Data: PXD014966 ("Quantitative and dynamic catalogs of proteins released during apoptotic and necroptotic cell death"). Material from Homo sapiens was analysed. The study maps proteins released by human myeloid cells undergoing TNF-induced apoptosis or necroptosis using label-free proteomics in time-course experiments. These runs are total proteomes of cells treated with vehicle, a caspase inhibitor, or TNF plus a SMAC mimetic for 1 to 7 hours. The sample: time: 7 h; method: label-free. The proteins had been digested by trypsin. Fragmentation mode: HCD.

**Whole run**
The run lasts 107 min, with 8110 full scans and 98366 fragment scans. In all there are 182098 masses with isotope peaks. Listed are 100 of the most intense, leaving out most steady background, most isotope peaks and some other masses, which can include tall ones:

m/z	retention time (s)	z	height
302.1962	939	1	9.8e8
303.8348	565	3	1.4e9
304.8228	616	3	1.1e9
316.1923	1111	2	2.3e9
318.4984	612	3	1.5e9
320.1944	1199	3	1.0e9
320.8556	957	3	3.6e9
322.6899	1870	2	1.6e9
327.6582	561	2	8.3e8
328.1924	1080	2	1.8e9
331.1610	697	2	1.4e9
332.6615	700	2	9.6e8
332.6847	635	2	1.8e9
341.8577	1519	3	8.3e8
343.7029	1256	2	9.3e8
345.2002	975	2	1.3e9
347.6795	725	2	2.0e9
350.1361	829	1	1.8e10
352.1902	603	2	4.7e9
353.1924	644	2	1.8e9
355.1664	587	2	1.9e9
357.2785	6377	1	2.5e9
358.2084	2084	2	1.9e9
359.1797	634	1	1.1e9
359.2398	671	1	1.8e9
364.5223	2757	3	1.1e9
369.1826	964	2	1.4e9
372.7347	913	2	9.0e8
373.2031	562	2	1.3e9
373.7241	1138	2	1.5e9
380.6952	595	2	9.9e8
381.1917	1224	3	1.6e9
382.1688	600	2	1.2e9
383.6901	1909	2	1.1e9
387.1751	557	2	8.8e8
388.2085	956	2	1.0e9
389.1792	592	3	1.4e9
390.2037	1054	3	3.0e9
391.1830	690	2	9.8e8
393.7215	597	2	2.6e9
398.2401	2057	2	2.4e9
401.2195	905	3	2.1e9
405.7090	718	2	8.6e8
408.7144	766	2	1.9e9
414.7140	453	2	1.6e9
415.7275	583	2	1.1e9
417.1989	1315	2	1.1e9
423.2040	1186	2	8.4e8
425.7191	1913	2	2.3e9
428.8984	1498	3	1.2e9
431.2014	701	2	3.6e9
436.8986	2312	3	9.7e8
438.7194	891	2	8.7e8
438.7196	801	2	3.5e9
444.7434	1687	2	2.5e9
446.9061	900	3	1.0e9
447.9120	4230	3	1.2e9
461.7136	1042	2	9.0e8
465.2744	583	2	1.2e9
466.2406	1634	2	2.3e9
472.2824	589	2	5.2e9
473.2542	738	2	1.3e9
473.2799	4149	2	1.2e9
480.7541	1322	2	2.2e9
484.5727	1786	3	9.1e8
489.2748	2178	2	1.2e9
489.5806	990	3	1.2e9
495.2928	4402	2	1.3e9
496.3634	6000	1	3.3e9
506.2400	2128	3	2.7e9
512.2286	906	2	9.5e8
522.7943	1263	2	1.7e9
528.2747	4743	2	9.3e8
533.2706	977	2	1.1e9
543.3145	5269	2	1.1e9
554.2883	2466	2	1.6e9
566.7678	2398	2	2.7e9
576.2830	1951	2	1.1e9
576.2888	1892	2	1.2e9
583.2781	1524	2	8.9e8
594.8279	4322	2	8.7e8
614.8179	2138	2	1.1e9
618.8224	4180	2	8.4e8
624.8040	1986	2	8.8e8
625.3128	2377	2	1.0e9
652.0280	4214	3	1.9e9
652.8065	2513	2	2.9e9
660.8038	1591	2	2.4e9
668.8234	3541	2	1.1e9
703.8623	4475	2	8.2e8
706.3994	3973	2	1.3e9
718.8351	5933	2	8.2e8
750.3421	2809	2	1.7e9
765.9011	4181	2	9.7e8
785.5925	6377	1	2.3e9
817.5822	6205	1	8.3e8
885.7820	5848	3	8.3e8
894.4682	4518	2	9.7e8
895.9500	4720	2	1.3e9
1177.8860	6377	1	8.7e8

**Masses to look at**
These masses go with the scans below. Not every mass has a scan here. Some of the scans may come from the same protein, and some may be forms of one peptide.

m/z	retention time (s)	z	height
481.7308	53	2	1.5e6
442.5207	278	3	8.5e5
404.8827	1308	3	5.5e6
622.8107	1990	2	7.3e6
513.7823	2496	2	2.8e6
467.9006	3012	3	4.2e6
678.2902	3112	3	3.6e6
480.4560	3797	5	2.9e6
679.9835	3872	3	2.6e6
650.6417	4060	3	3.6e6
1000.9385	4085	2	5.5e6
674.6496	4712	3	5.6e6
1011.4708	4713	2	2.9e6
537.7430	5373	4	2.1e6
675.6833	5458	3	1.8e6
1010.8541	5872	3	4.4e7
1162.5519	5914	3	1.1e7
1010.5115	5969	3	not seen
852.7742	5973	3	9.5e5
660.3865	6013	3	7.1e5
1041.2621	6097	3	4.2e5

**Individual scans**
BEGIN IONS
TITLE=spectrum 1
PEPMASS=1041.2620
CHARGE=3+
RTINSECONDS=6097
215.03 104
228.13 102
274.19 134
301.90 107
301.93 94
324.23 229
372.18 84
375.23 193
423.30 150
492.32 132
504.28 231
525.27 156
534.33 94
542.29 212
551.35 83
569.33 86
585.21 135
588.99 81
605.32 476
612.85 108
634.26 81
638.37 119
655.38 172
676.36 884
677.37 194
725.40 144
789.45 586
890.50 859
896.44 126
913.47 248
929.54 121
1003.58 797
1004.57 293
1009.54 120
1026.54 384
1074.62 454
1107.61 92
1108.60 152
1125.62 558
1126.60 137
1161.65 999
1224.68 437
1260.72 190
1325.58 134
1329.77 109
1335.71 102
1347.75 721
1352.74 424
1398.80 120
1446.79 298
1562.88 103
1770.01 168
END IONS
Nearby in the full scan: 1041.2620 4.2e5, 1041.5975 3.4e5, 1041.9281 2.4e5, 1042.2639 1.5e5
Matched peaks:
| m/z | ion |
|---|---|
| 228.13 | b3 |
| 274.19 | y2 |
| 324.23 | internal-PLL |
| 372.18 | internal-LEE |
| 375.23 | y3 |
| 423.30 | internal-PLLV |
| 504.28 | y4 |
| 525.27 | b6-NH3 |
| 542.29 | b6 |
| 605.32 | y5 |
| 655.38 | b7 |
| 676.36 | y6 |
| 789.45 | y7 |
| 890.50 | y8 |
| 896.44 | b9-NH3 |
| 913.47 | b9 |
| 1003.58 | y9 |
| 1026.54 | b10 |
| 1074.62 | y10 |
| 1107.61 | b11-H2O |
| 1125.62 | b11 |
| 1161.65 | y11 |
| 1224.68 | b12 |
| 1260.72 | y12 |
| 1335.71 | b13-NH3 |
| 1347.75 | y13 |
| 1352.74 | b13 |
| 1562.88 | b15 |
What it could be: {"GGISNILEELVVQPLLVSVSALTLATETVR": "99%"}
Protein: T-complex protein 1 subunit delta (CCT4, P50991)

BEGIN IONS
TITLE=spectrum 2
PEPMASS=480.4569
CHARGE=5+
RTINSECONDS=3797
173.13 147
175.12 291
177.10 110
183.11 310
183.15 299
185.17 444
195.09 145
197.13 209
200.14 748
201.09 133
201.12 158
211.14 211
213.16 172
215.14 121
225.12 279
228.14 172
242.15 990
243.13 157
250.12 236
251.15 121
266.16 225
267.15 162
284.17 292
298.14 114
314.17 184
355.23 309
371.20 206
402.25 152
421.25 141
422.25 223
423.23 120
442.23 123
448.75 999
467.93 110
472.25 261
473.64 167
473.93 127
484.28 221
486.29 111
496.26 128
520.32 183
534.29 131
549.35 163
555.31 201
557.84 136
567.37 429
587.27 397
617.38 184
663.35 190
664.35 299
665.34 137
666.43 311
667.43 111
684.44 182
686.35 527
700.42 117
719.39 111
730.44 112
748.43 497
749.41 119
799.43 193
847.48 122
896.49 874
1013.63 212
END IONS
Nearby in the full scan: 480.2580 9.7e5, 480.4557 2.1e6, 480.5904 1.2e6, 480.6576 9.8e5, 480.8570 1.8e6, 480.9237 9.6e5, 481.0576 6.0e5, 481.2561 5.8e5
Matched peaks:
| m/z | ion |
|---|---|
| 225.12 | b2-NH3 |
| 242.15 | b2 |
| 266.16 | y2-H2O |
| 267.15 | y2-NH3 |
| 284.17 | y2 |
| 314.17 | internal-LEA |
| 355.23 | b3 |
| 402.25 | y7²⁺ |
| 484.28 | b4 |
| 534.29 | y14³⁺ |
| 555.31 | b5 |
| 557.84 | y10²⁺ |
| 567.37 | y5 |
| 617.38 | internal-PLHVAV |
| 666.43 | y6 |
| 719.39 | y13²⁺ |
| 1013.63 | y9 |
What it could be: {"LQLEAENYEGHTPLHVAVIHK": "99%"}
Protein: NF-kappa-B inhibitor beta (NFKBIB, Q15653)

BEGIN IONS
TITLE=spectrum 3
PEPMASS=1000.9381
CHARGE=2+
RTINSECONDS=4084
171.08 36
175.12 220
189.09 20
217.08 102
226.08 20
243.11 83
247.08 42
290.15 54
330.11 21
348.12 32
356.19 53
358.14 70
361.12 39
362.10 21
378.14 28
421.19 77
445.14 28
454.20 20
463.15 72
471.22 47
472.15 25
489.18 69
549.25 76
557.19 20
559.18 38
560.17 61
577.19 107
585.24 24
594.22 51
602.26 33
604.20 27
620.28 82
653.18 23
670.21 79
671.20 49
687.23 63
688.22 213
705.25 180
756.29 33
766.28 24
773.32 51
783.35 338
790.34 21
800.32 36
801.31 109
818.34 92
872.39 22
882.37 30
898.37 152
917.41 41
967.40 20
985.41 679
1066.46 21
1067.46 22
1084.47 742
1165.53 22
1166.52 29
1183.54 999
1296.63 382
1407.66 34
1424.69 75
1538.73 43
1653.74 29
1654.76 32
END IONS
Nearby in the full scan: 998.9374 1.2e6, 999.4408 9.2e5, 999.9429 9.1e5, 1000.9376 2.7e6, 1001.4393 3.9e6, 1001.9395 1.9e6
Matched peaks:
| m/z | ion |
|---|---|
| 175.12 | y1 |
| 189.09 | a2 |
| 217.08 | b2 |
| 243.11 | internal-NQ |
| 247.08 | internal-DM |
| 290.15 | y2 |
| 330.11 | b3-H2O |
| 348.12 | b3 |
| 356.19 | internal-NQI |
| 358.14 | internal-DNQ |
| 361.12 | internal-MDN |
| 362.10 | internal-DMD |
| 421.19 | y3 |
| 445.14 | b4-H2O |
| 463.15 | b4 |
| 471.22 | internal-DNQI |
| 489.18 | internal-MDNQ |
| 549.25 | y4 |
| 559.18 | b5-H2O |
| 560.17 | b5-NH3 |
| 577.19 | b5 |
| 620.28 | y5 |
| 688.22 | b6-NH3 |
| 705.25 | b6 |
| 783.35 | y6 |
| 790.34 | a7 |
| 800.32 | b7-H2O |
| 801.31 | b7-NH3 |
| 818.34 | b7 |
| 898.37 | y7 |
| 917.41 | b8 |
| 967.40 | y8-H2O |
| 985.41 | y8 |
| 1066.46 | y9-H2O |
| 1067.46 | y9-H2O isotope |
| 1084.47 | y9 |
| 1165.53 | y10-H2O |
| 1166.52 | y10-NH3 |
| 1183.54 | y10 |
| 1296.63 | y11 |
| 1407.66 | y12-NH3 |
| 1424.69 | y12 |
| 1538.73 | y13 |
What it could be: {"TDMDNQIVVSDYAQMDR": "99%"}
Protein: T-complex protein 1 subunit delta (CCT4, P50991)

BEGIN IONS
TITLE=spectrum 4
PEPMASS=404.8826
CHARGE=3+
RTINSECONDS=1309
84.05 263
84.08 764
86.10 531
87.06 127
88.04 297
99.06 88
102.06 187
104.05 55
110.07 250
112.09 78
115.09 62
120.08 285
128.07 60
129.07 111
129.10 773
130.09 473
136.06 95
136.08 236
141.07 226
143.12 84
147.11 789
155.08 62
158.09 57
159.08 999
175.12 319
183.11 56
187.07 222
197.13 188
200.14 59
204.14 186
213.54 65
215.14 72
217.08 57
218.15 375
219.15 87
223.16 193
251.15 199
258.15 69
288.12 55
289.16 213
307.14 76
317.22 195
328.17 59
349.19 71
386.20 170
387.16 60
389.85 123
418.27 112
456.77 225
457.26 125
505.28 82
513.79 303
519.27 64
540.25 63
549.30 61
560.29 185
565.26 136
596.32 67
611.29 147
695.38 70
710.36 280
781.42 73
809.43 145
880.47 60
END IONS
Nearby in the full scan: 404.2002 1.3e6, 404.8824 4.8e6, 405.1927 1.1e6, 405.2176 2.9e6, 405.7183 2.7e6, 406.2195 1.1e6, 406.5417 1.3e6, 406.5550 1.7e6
Matched peaks:
| m/z | ion |
|---|---|
| 84.08 | imm K-NH3 |
| 87.06 | imm N |
| 88.04 | a1 |
| 112.09 | imm R-NH3 |
| 129.10 | y1-H2O |
| 130.09 | y1-NH3 |
| 147.11 | y1 |
| 159.08 | a2 |
| 187.07 | b2 |
| 200.14 | y2-H2O |
| 218.15 | y2 |
| 317.22 | y3 |
| 328.17 | internal-NGR |
| 456.77 | y9²⁺ |
| 505.28 | y10-NH3²⁺ |
| 513.79 | y10²⁺ |
| 611.29 | b6 |
What it could be: {"DANGRPDAVVAK": "99%"}
Protein: Ubiquitin carboxyl-terminal hydrolase 4 (USP4, Q13107)

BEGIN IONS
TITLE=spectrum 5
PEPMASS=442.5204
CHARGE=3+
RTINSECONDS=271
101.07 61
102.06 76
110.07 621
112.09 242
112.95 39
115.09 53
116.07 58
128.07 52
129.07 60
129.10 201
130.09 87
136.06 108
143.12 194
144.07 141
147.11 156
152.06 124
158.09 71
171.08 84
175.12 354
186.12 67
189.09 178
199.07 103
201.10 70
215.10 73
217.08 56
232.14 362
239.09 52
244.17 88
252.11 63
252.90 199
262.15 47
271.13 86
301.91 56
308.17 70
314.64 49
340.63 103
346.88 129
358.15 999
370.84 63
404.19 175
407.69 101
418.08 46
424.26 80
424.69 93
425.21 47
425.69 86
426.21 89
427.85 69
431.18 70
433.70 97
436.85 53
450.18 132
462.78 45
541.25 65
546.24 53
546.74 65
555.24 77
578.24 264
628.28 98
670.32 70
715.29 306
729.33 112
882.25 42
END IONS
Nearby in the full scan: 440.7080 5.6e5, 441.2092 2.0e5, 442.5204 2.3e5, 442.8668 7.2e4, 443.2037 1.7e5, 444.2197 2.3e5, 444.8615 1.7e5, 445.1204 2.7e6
Matched peaks:
| m/z | ion |
|---|---|
| 102.06 | imm E |
| 110.07 | imm H |
| 112.09 | imm R-NH3 |
| 158.09 | y1-NH3 |
| 175.12 | y1 |
| 189.09 | a2 |
| 199.07 | b2-H2O |
| 217.08 | b2 |
| 232.14 | y2 |
| 271.13 | y5²⁺ |
| 314.64 | y6²⁺ |
| 340.63 | b6-H2O²⁺ |
| 404.19 | y4 |
| 424.69 | y8-H2O²⁺ |
| 433.70 | y8²⁺ |
| 436.85 | precursor-NH3³⁺ |
| 541.25 | y5 |
| 555.24 | y10²⁺ |
| 628.28 | y6 |
| 729.33 | y7 |
What it could be: {"DTENHTSHGDGR": "99%"}
Protein: MAP/microtubule affinity-regulating kinase 3 (MARK3, P27448)

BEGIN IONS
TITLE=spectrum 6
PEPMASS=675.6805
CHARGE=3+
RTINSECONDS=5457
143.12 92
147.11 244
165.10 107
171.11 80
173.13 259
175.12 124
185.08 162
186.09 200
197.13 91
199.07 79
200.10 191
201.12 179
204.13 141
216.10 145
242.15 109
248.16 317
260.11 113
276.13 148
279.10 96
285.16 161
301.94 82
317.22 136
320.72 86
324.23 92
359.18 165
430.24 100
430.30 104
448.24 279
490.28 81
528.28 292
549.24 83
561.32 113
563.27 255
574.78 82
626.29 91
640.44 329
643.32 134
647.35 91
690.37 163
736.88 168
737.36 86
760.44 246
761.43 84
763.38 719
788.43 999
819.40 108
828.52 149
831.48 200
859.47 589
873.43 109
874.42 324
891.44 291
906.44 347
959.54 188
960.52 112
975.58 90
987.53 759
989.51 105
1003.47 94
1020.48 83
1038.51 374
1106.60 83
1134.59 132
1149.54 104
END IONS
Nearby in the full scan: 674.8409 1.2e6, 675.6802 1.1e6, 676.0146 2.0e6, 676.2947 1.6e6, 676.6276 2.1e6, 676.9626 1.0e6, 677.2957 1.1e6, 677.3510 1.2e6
Matched peaks:
| m/z | ion |
|---|---|
| 147.11 | y1 |
| 173.13 | internal-SL-CO |
| 200.10 | internal-AQ |
| 201.12 | internal-SL |
| 216.10 | internal-QS |
| 248.16 | y2 |
| 430.24 | b7²⁺ |
| 448.24 | y4 |
| 528.28 | b4 |
| 563.27 | y5 |
| 574.78 | y10-H2O²⁺ |
| 763.38 | y7 |
| 788.43 | b6 |
| 831.48 | a7 |
| 859.47 | b7 |
| 873.43 | y8-H2O |
| 874.42 | y8-NH3 |
| 891.44 | y8 |
| 959.54 | a8 |
| 987.53 | b8 |
| 1038.51 | y9 |
| 1106.60 | a9 |
| 1134.59 | b9 |
| 1149.54 | y10-NH3 |
What it could be: {"RIEEFLAQFQSLDAETK": "99%"}
Protein: Isoform 2 of Origin recognition complex subunit 3 (ORC3, Q9UBD5-2)

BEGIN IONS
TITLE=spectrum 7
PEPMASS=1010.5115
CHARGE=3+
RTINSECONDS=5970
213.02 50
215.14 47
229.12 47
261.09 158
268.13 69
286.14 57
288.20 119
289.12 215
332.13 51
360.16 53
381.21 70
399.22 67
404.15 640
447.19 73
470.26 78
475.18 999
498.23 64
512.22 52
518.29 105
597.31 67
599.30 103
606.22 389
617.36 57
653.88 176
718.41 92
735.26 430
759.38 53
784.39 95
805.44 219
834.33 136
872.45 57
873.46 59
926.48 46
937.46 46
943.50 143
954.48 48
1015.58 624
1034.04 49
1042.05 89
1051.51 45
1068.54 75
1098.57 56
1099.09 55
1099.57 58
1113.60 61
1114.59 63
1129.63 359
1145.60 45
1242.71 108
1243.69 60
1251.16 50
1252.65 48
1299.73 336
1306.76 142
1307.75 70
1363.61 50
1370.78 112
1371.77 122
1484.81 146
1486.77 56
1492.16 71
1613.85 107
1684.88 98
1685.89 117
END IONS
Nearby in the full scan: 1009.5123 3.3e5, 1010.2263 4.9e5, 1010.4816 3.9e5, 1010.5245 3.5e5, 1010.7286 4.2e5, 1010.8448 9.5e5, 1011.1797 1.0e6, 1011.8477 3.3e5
Matched peaks: none made
What it could be: none found

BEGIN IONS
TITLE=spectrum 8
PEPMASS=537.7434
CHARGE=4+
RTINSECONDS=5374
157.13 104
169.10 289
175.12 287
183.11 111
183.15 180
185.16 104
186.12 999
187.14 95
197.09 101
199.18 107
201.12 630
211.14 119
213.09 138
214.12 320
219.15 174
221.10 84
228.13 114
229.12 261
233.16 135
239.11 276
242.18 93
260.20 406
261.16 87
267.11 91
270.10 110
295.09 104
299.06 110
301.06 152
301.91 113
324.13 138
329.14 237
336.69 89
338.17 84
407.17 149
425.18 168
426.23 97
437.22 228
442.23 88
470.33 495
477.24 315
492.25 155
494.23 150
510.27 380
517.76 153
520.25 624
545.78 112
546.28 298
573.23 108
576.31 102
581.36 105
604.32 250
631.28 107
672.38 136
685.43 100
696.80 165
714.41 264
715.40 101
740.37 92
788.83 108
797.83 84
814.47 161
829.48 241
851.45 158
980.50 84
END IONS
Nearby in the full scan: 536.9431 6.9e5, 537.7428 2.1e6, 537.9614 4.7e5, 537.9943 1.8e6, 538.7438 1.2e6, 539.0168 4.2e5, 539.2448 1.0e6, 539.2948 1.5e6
Matched peaks: none made
What it could be: not identified

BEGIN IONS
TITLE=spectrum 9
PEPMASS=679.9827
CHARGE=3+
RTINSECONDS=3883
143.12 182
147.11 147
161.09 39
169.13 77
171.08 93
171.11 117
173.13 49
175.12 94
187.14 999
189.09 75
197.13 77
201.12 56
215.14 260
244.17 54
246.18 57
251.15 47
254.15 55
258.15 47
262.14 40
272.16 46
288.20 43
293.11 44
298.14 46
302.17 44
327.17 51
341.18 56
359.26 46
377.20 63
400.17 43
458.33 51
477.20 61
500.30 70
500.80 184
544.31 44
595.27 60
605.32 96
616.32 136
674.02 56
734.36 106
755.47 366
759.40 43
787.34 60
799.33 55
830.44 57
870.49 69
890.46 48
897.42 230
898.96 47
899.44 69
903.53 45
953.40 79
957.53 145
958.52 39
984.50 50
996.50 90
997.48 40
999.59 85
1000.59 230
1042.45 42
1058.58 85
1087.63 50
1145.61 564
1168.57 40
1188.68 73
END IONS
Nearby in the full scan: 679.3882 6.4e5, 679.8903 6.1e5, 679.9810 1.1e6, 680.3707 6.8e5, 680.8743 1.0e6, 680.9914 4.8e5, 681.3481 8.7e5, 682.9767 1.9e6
Matched peaks:
| m/z | ion |
|---|---|
| 147.11 | y1 |
| 169.13 | a2 |
| 197.13 | b2 |
| 254.15 | b3 |
| 258.15 | y2-H2O |
| 377.20 | y3 |
| 595.27 | b6 |
| 605.32 | y5 |
| 734.36 | y6 |
| 799.33 | b8 |
| 897.42 | y7 |
| 953.40 | b10-H2O |
| 996.50 | y8 |
| 1042.45 | b11 |
| 1168.57 | y10 |
What it could be: {"PVGPEDM[+15.9949]GATAVYELDTEK": "99%"}
Protein: E3 ubiquitin-protein ligase RNF113A (RNF113A, O15541)

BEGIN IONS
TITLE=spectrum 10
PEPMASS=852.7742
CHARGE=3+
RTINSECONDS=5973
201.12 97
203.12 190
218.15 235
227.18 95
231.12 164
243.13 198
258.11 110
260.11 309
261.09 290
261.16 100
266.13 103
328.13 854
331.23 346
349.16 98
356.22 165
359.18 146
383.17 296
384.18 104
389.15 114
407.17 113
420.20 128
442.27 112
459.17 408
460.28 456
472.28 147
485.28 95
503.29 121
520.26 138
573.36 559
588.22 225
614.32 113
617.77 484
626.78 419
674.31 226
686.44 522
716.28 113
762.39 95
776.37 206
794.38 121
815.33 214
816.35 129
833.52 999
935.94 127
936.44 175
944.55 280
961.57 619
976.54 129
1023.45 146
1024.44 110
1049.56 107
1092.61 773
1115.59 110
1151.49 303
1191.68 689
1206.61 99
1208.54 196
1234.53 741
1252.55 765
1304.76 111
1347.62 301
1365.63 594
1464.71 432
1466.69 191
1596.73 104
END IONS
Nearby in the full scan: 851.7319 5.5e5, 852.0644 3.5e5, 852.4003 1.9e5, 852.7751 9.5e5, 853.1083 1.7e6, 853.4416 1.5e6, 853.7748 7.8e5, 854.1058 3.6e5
Matched peaks:
| m/z | ion |
|---|---|
| 201.12 | y2-NH3 |
| 203.12 | internal-VM-CO |
| 218.15 | y2 |
| 227.18 | internal-IL |
| 231.12 | internal-VM |
| 243.13 | internal-LE |
| 258.11 | internal-EQ |
| 260.11 | internal-MQ |
| 261.09 | internal-ME |
| 261.16 | internal-FI |
| 266.13 | internal-HQ |
| 328.13 | b3 |
| 331.23 | y3 |
| 356.22 | internal-ILE |
| 359.18 | internal-VMQ |
| 389.15 | internal-MEQ |
| 407.17 | internal-MQF |
| 442.27 | y4-H2O |
| 459.17 | b4 |
| 460.28 | y4 |
| 472.28 | y8-H2O²⁺ |
| 503.29 | internal-FILE |
| 520.26 | internal-MQFI |
| 573.36 | y5 |
| 588.22 | b5 |
| 617.77 | b11-H2O²⁺ |
| 626.78 | b11²⁺ |
| 674.31 | b12-H2O²⁺ |
| 686.44 | y6 |
| 716.28 | b6 |
| 833.52 | y7 |
| 935.94 | b16²⁺ |
| 936.44 | b16²⁺ isotope |
| 944.55 | y8-NH3 |
| 961.57 | y8 |
| 976.54 | y17-NH3²⁺ |
| 1023.45 | b9 |
| 1092.61 | y9 |
| 1151.49 | b10 |
| 1191.68 | y10 |
| 1234.53 | b11-H2O |
| 1252.55 | b11 |
| 1347.62 | b12-H2O |
| 1365.63 | b12 |
| 1464.71 | b13 |
What it could be: {"C[+39.9949]ALMEQVAHQTIVMQFILELAK": "70%"}
Protein: Hsp90 co-chaperone Cdc37 (CDC37, Q16543), if the peptide is right

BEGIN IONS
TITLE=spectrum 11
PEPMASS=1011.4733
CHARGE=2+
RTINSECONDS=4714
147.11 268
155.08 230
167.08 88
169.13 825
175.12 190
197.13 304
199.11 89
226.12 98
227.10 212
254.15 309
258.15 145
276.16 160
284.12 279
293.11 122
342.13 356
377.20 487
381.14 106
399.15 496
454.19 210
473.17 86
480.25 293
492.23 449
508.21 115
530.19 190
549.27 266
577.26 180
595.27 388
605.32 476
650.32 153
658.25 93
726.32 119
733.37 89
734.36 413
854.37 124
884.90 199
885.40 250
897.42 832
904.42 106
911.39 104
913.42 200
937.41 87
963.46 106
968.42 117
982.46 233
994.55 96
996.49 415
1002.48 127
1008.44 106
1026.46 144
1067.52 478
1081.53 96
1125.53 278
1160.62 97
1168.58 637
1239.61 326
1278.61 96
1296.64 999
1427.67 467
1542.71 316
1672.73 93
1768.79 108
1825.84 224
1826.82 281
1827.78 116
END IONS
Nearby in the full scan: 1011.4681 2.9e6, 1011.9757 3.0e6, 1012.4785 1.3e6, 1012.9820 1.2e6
Compared with scan 9, the neutral mass is about 15.99 Da lighter. Recurring here: scan 9's b6, y1, y3, y5, y6, y7, y8 and y10. Shifted by that mass: that scan's b11 to 1026.46.
Matched peaks:
| m/z | ion |
|---|---|
| 147.11 | y1 |
| 155.08 | internal-GP |
| 169.13 | a2 |
| 197.13 | b2 |
| 199.11 | internal-PE-CO |
| 227.10 | internal-PE |
| 254.15 | b3 |
| 258.15 | y2-H2O |
| 276.16 | y2 |
| 284.12 | internal-GPE |
| 293.11 | internal-YE |
| 342.13 | internal-PED |
| 377.20 | y3 |
| 399.15 | internal-GPED |
| 473.17 | internal-PEDM |
| 480.25 | b5 |
| 492.23 | y4 |
| 530.19 | internal-PEDMG |
| 577.26 | b6-H2O |
| 595.27 | b6 |
| 605.32 | y5 |
| 726.32 | b7 |
| 734.36 | y6 |
| 854.37 | b9 |
| 884.90 | y16²⁺ |
| 885.40 | y16²⁺ isotope |
| 897.42 | y7 |
| 904.42 | y17-H2O²⁺ |
| 913.42 | y17²⁺ |
| 937.41 | b10-H2O |
| 996.49 | y8 |
| 1002.48 | precursor-H2O²⁺ |
| 1008.44 | b11-H2O |
| 1026.46 | b11 |
| 1067.52 | y9 |
| 1125.53 | b12 |
| 1168.58 | y10 |
| 1239.61 | y11 |
| 1296.64 | y12 |
| 1427.67 | y13 |
| 1542.71 | y14 |
| 1768.79 | y16 |
What it could be: {"PVGPEDMGATAVYELDTEK": "99%"}
Protein: E3 ubiquitin-protein ligase RNF113A (RNF113A, O15541)

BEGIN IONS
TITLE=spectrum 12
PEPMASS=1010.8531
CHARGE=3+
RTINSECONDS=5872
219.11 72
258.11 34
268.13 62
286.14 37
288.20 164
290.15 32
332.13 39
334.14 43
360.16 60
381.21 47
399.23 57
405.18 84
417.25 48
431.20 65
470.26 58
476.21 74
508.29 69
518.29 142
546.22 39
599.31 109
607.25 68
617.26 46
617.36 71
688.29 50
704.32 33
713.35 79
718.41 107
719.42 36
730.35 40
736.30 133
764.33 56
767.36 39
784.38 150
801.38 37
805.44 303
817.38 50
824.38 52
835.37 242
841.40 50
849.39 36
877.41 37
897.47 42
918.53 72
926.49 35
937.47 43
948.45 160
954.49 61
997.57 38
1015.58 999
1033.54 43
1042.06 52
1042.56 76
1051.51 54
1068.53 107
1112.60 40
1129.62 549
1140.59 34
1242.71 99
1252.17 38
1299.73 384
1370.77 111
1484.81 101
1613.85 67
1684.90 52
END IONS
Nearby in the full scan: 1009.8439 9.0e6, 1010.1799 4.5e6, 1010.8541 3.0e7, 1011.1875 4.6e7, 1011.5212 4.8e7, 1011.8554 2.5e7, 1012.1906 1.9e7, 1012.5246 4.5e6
Matched peaks:
| m/z | ion |
|---|---|
| 219.11 | b2 |
| 258.11 | internal-ADA |
| 268.13 | internal-PST-H2O |
| 286.14 | internal-PST |
| 288.20 | y2 |
| 290.15 | b3 |
| 332.13 | internal-AME |
| 334.14 | internal-FAD |
| 360.16 | internal-MEV |
| 399.23 | internal-IPST |
| 405.18 | b4 |
| 417.25 | y3 |
| 431.20 | internal-AMEV |
| 470.26 | internal-PSTLA |
| 476.21 | b5 |
| 508.29 | y9²⁺ |
| 518.29 | y4 |
| 599.31 | internal-PSTLAE |
| 607.25 | b6 |
| 617.36 | y5 |
| 718.41 | y6 |
| 736.30 | b7 |
| 805.44 | y7 |
| 835.37 | b8 |
| 918.53 | y8 |
| 948.45 | b9 |
| 997.57 | y9-H2O |
| 1015.58 | y9 |
| 1033.54 | y20-NH3²⁺ |
| 1042.06 | y20²⁺ |
| 1042.56 | y20²⁺ isotope |
| 1112.60 | y10-NH3 |
| 1129.62 | y10 |
| 1242.71 | y11 |
| 1299.73 | y12 |
| 1370.77 | y13 |
| 1484.81 | y14 |
| 1613.85 | y15 |
| 1684.90 | y16 |
What it could be: {"AFADAMEVIPSTLAENAGLNPISTVTELR": "99%"}
Protein: T-complex protein 1 subunit delta (CCT4, P50991)

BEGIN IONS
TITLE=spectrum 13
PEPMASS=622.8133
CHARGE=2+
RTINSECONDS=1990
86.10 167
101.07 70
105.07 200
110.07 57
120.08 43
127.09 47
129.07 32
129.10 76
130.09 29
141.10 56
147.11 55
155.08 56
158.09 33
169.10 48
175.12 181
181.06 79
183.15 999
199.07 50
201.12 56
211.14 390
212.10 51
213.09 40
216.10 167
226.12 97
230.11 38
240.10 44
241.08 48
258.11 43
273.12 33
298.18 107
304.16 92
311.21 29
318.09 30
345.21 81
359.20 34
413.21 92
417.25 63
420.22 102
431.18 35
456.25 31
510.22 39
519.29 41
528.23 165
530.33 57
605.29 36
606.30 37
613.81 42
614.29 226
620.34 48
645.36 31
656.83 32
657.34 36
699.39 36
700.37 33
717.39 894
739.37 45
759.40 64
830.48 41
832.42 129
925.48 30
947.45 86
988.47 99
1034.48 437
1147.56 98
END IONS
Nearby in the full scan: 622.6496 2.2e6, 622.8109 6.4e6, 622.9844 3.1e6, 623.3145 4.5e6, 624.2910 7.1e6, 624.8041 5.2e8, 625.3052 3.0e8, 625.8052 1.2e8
Matched peaks:
| m/z | ion |
|---|---|
| 86.10 | imm L/I |
| 158.09 | y1-NH3 |
| 175.12 | y1 |
| 183.15 | a2 |
| 201.12 | internal-LS |
| 211.14 | b2 |
| 213.09 | internal-DP |
| 298.18 | b3 |
| 318.09 | internal-SDD |
| 359.20 | y7²⁺ |
| 413.21 | b4 |
| 420.22 | y4 |
| 431.18 | internal-LSDD |
| 510.22 | b5-H2O |
| 519.29 | y5 |
| 528.23 | b5 |
| 613.81 | precursor-H2O²⁺ |
| 620.34 | y6 |
| 699.39 | y7-H2O |
| 717.39 | y7 |
| 832.42 | y8 |
| 947.45 | y9 |
| 1034.48 | y10 |
| 1147.56 | y11 |
What it could be: {"PLSDDPTVSASR": "90%"}
Protein: Proteasome assembly chaperone 2 (PSMG2, Q969U7)

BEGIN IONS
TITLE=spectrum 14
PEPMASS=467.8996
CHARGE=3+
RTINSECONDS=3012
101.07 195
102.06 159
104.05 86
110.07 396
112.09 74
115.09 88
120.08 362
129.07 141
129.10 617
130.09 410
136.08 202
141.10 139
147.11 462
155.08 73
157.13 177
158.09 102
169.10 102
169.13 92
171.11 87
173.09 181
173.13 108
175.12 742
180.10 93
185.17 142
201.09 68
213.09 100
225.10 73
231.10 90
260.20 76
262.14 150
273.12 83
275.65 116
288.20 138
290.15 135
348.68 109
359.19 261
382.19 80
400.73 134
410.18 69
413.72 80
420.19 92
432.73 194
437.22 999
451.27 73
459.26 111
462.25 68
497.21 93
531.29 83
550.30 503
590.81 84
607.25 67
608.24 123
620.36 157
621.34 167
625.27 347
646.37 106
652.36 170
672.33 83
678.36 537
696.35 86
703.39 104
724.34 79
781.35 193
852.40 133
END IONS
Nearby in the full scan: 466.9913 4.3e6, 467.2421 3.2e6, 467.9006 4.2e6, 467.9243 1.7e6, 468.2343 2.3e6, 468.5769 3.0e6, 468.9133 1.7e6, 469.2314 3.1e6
Matched peaks:
| m/z | ion |
|---|---|
| 101.07 | internal-AG-CO |
| 110.07 | imm H |
| 112.09 | imm R-NH3 |
| 120.08 | imm F |
| 129.07 | internal-AG |
| 158.09 | y1-NH3 |
| 175.12 | y1 |
| 225.10 | internal-HS |
| 273.12 | b3 |
| 275.65 | y4²⁺ |
| 290.15 | y2 |
| 382.19 | a4 |
| 410.18 | b4 |
| 420.19 | y3-NH3 |
| 437.22 | y3 |
| 497.21 | b5 |
| 550.30 | y4 |
| 608.24 | b7-NH3 |
| 621.34 | y5 |
| 625.27 | b7 |
| 678.36 | y6 |
| 696.35 | a8 |
| 724.34 | b8 |
| 781.35 | b9 |
| 852.40 | b10 |
What it could be: {"NSAHSAGVGAIFDR": "99%"}
Protein: Retinoic acid receptor RXR-beta (RXRB, P28702) (or a close relative)

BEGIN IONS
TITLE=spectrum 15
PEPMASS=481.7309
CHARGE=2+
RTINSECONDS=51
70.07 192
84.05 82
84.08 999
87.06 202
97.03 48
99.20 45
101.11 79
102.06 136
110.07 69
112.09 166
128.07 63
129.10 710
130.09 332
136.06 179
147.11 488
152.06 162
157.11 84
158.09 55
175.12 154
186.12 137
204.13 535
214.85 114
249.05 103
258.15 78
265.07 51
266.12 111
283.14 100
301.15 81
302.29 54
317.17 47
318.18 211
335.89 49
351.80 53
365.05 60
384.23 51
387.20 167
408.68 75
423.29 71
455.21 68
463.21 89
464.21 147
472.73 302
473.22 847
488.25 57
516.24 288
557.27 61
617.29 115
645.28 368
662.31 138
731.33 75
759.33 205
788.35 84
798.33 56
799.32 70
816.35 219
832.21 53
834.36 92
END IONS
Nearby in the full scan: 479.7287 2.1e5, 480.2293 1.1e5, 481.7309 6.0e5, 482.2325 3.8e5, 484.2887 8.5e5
Matched peaks:
| m/z | ion |
|---|---|
| 84.05 | imm E-H2O |
| 84.08 | imm K-NH3 |
| 87.06 | imm N |
| 101.11 | imm K |
| 102.06 | imm E |
| 112.09 | imm R-NH3 |
| 129.10 | y1-H2O |
| 130.09 | y1-NH3 |
| 147.11 | y1 |
| 186.12 | y2-H2O |
| 204.13 | y2 |
| 258.15 | b2 |
| 301.15 | y3-NH3 |
| 318.18 | y3 |
| 387.20 | b3 |
| 408.68 | b7²⁺ |
| 472.73 | precursor-H2O²⁺ |
| 473.22 | precursor-NH3²⁺ |
| 516.24 | b4 |
| 617.29 | a5 |
| 645.28 | b5 |
| 731.33 | a6 |
| 759.33 | b6 |
| 788.35 | y7-H2O |
| 798.33 | b7-H2O |
| 799.32 | b7-NH3 |
| 816.35 | b7 |
What it could be: {"RTEEENGK": "99%"}
Protein: Pyridoxal-dependent decarboxylase domain-containing protein 1 (PDXDC1, Q6P996) (or a close relative)

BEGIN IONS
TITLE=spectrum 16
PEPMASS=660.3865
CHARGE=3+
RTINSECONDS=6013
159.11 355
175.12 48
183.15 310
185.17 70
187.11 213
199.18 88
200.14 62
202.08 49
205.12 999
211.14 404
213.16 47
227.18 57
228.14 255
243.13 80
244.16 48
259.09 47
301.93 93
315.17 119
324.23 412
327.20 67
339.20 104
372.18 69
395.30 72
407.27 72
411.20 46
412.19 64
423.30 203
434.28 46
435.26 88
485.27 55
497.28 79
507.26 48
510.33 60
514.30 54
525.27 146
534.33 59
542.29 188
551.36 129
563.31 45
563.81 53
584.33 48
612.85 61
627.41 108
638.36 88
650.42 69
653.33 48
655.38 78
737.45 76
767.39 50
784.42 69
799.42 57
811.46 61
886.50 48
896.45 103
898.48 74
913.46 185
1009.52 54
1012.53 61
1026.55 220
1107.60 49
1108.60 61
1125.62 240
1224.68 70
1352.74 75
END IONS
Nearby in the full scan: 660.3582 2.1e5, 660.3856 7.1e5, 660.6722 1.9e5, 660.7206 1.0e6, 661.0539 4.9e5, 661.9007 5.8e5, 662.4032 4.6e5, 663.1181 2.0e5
Relative to scan 1, this peptide measures about 1142.63 Da lighter. The peaks in common include scan 1's b3, b6, b7, b9, b10, b11, b12 and b13. Moved by the same mass: scan 1's y13 to 205.12 (y2 here).
Matched peaks:
| m/z | ion |
|---|---|
| 183.15 | internal-PL-CO |
| 185.17 | internal-LV-CO |
| 187.11 | y2-H2O |
| 199.18 | internal-IL-CO |
| 200.14 | a3 |
| 202.08 | internal-SN |
| 205.12 | y2 |
| 211.14 | internal-PL |
| 213.16 | internal-LV |
| 227.18 | internal-IL |
| 228.14 | b3 |
| 243.13 | internal-LE |
| 259.09 | internal-EE |
| 315.17 | b4 |
| 324.23 | internal-PLL |
| 327.20 | internal-VVQ |
| 339.20 | internal-QPL |
| 372.18 | internal-LEE |
| 411.20 | b5-H2O |
| 412.19 | b5-NH3 |
| 423.30 | internal-PLLV |
| 510.33 | internal-PLLVS |
| 514.30 | a6 |
| 525.27 | b6-NH3 |
| 542.29 | b6 |
| 627.41 | y6 |
| 655.38 | b7 |
| 737.45 | y7-H2O |
| 767.39 | b8-NH3 |
| 784.42 | b8 |
| 913.46 | b9 |
| 1009.52 | b10-NH3 |
| 1026.55 | b10 |
| 1107.60 | b11-H2O |
| 1108.60 | b11-NH3 |
| 1125.62 | b11 |
| 1224.68 | b12 |
| 1352.74 | b13 |
What it could be: {"GGISNILEELVVQPLLVSV": "99%"}
Protein: T-complex protein 1 subunit delta (CCT4, P50991)

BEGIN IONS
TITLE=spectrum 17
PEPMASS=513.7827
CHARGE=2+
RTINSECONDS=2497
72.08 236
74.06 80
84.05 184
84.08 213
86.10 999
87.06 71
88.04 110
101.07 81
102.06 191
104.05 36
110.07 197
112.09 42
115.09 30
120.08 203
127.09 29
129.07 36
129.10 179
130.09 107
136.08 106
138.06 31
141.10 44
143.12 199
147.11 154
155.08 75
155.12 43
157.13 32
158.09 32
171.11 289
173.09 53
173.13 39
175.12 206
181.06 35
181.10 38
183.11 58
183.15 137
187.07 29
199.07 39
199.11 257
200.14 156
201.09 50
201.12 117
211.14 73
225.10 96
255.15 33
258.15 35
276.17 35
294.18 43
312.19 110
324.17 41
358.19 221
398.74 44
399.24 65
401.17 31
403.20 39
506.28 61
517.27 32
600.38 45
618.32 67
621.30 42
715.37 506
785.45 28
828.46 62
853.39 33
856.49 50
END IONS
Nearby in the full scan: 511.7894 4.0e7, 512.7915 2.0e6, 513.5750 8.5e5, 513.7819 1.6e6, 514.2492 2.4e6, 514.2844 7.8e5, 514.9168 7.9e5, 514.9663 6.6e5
Matched peaks:
| m/z | ion |
|---|---|
| 72.08 | imm V |
| 74.06 | a1 |
| 84.05 | imm E-H2O |
| 86.10 | imm L/I |
| 87.06 | imm N |
| 102.06 | imm E |
| 112.09 | imm R-NH3 |
| 158.09 | y1-NH3 |
| 171.11 | a2 |
| 173.13 | internal-TV-CO |
| 175.12 | y1 |
| 181.10 | b2-H2O |
| 183.11 | internal-TV-H2O |
| 183.15 | internal-PL-CO |
| 199.11 | b2 |
| 201.12 | internal-TV |
| 211.14 | internal-PL |
| 294.18 | b3-H2O |
| 312.19 | b3 |
| 358.19 | y6²⁺ |
| 401.17 | y3-NH3 |
| 517.27 | y4 |
| 618.32 | y5 |
| 715.37 | y6 |
| 828.46 | y7 |
What it could be: {"TPLPTVNER": "99%"}
Protein: MAP/microtubule affinity-regulating kinase 3 (MARK3, P27448) (or a close relative)

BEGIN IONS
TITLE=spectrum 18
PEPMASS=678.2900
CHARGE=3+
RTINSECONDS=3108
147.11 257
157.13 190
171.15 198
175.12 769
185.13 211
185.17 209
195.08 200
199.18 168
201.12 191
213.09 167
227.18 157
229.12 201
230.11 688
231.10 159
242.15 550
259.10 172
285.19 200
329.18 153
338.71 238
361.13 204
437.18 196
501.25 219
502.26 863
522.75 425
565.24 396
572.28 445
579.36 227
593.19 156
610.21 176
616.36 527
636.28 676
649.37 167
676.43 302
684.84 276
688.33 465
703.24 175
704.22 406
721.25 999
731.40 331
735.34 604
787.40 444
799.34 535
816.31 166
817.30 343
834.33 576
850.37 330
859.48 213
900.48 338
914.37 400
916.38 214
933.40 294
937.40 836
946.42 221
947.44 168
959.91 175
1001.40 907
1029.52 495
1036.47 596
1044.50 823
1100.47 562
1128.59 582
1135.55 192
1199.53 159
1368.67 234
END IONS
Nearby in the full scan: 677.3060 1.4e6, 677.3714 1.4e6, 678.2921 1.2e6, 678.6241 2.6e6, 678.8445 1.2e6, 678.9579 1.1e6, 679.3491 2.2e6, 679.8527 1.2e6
Matched peaks:
| m/z | ion |
|---|---|
| 175.12 | y1 |
| 437.18 | y3 |
| 565.24 | y4 |
| 572.28 | y5-CH4SO |
| 593.19 | b5 |
| 636.28 | y5 |
| 703.24 | b6-H2O |
| 704.22 | b6-NH3 |
| 721.25 | b6 |
| 735.34 | y6-CH4SO |
| 799.34 | y6 |
| 816.31 | b7-H2O |
| 817.30 | b7-NH3 |
| 834.33 | b7 |
| 850.37 | y7-CH4SO |
| 914.37 | y7 |
| 916.38 | b8-NH3 |
| 933.40 | b8 |
| 937.40 | y8-CH4SO |
| 1001.40 | y8 |
| 1036.47 | y9-CH4SO |
| 1100.47 | y9 |
| 1135.55 | y10-CH4SO |
| 1199.53 | y10 |
What it could be: {"TDM[+15.9949]DNQIVVSDYAQM[+15.9949]DR": "99%"}
Protein: T-complex protein 1 subunit delta (CCT4, P50991)

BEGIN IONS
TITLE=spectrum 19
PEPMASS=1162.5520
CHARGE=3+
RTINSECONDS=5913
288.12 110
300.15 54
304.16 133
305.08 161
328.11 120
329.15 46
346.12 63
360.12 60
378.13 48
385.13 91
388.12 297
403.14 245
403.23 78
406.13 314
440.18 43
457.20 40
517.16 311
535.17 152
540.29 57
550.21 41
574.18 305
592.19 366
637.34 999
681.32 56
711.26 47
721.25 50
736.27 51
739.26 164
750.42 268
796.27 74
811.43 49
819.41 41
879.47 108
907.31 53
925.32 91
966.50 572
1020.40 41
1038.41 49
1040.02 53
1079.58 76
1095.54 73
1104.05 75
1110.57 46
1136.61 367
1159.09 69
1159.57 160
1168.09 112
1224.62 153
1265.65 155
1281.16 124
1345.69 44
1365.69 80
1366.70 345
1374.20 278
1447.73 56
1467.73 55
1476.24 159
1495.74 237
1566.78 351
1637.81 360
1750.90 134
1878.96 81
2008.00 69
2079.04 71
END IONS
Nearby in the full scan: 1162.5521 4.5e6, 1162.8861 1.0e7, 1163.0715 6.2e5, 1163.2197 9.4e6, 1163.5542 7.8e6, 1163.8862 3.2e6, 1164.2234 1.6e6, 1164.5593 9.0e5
Matched peaks:
| m/z | ion |
|---|---|
| 288.12 | internal-TEG |
| 300.15 | internal-GEL |
| 304.16 | y2 |
| 305.08 | b2 |
| 328.11 | internal-DTE-H2O |
| 329.15 | internal-QAE |
| 346.12 | internal-DTE |
| 378.13 | a3 |
| 388.12 | b3-H2O |
| 403.14 | internal-DTEG |
| 403.23 | y3 |
| 406.13 | b3 |
| 457.20 | internal-QQAE |
| 517.16 | b4-H2O |
| 535.17 | b4 |
| 540.29 | y4 |
| 574.18 | b5-H2O |
| 592.19 | b5 |
| 637.34 | y5 |
| 711.26 | a6 |
| 721.25 | b6-H2O |
| 739.26 | b6 |
| 750.42 | y6 |
| 796.27 | b7 |
| 819.41 | y15²⁺ |
| 879.47 | y7 |
| 907.31 | b8-H2O |
| 925.32 | b8 |
| 966.50 | y8 |
| 1020.40 | b9-H2O |
| 1038.41 | b9 |
| 1040.02 | y19²⁺ |
| 1079.58 | y9 |
| 1095.54 | y20-NH3²⁺ |
| 1104.05 | y20²⁺ |
| 1136.61 | y10 |
| 1159.57 | y21-NH3²⁺ |
| 1168.09 | y21²⁺ |
| 1224.62 | y22²⁺ |
| 1265.65 | y11 |
| 1281.16 | y23²⁺ |
| 1345.69 | y24²⁺ |
| 1365.69 | y25-NH3²⁺ |
| 1366.70 | y12 |
| 1374.20 | y25²⁺ |
| 1447.73 | y26²⁺ |
| 1467.73 | y27-NH3²⁺ |
| 1476.24 | y27²⁺ |
| 1495.74 | y13 |
| 1566.78 | y14 |
| 1637.81 | y15 |
| 1750.90 | y16 |
| 1878.96 | y17 |
| 2008.00 | y18 |
| 2079.04 | y19 |
What it could be: {"[+42.0106]-M[+15.9949]DTEGFGELLQQAEQLAAETEGISELPHVER": "99%"}
Protein: Nuclear pore complex protein Nup93 (NUP93, Q8N1F7)

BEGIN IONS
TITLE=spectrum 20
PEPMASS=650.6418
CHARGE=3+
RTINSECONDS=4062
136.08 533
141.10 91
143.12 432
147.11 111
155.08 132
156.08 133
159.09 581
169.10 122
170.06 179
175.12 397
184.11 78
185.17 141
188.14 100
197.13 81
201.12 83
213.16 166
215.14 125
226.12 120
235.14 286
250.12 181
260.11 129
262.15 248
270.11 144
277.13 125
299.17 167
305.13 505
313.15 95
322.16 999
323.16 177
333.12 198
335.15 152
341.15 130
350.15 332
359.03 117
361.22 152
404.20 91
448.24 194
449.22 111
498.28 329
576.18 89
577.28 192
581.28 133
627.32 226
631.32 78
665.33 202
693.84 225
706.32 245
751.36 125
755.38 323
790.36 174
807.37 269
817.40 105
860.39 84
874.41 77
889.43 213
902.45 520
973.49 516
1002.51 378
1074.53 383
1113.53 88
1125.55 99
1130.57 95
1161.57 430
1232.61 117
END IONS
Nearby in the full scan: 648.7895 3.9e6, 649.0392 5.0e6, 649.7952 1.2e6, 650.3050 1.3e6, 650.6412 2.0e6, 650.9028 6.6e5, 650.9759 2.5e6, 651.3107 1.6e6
Matched peaks:
| m/z | ion |
|---|---|
| 136.08 | imm Y |
| 141.10 | internal-PA-CO |
| 155.08 | internal-GP |
| 159.09 | imm W |
| 169.10 | internal-PA |
| 175.12 | y1 |
| 226.12 | internal-GPA |
| 262.15 | y2 |
| 270.11 | internal-DGP |
| 313.15 | internal-GPAS |
| 322.16 | a2 |
| 341.15 | internal-DGPA |
| 350.15 | b2 |
| 361.22 | y3 |
| 449.22 | b3 |
| 498.28 | y4 |
| 581.28 | y10²⁺ |
| 627.32 | y5 |
| 665.33 | y12²⁺ |
| 693.84 | y13²⁺ |
| 751.36 | y14²⁺ |
| 755.38 | y6 |
| 902.45 | y7 |
| 973.49 | y8 |
| 1074.53 | y9 |
| 1161.57 | y10 |
| 1232.61 | y11 |
What it could be: {"WYVDGPASTAFQEHVSR": "99%"}
Protein: Lanosterol synthase (LSS, P48449)

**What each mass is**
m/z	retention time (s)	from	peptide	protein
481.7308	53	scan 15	RTEEENGK	PDXDC1 (or a close relative)
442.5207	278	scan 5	DTENHTSHGDGR	MARK3
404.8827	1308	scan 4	DANGRPDAVVAK	USP4
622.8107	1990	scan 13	PLSDDPTVSASR	PSMG2
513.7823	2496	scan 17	TPLPTVNER	MARK3 (or a close relative)
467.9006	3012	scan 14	NSAHSAGVGAIFDR	RXRB (or a close relative)
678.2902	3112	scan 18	TDM[+15.9949]DNQIVVSDYAQM[+15.9949]DR	CCT4
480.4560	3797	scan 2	LQLEAENYEGHTPLHVAVIHK	NFKBIB
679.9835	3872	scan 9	PVGPEDM[+15.9949]GATAVYELDTEK	RNF113A
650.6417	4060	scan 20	WYVDGPASTAFQEHVSR	LSS
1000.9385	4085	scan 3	TDMDNQIVVSDYAQMDR	CCT4
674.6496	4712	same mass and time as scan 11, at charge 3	PVGPEDMGATAVYELDTEK	RNF113A
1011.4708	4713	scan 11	PVGPEDMGATAVYELDTEK	RNF113A
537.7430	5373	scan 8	not assigned	-
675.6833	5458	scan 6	RIEEFLAQFQSLDAETK	ORC3
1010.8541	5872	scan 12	AFADAMEVIPSTLAENAGLNPISTVTELR	CCT4
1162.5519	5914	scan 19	[+42.0106]-M[+15.9949]DTEGFGELLQQAEQLAAETEGISELPHVER	NUP93
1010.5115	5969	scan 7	not assigned	-
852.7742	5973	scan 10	C[+39.9949]ALMEQVAHQTIVMQFILELAK (uncertain)	CDC37, if the peptide is right
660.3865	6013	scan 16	GGISNILEELVVQPLLVSV	CCT4
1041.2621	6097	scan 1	GGISNILEELVVQPLLVSVSALTLATETVR	CCT4

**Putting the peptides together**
- Scans 1, 3, 12, 16 and 18: 4 peptides of T-complex protein 1 subunit delta (CCT4, P50991). These scans cover residues 258-274, 453-481 and 498-527 of its 539 residues.
- Scans 5 and 17: 2 peptides of MAP/microtubule affinity-regulating kinase 3 (MARK3, P27448). These scans cover residues 5-25 of its 753 residues. 1 of the peptides could also come from a close relative.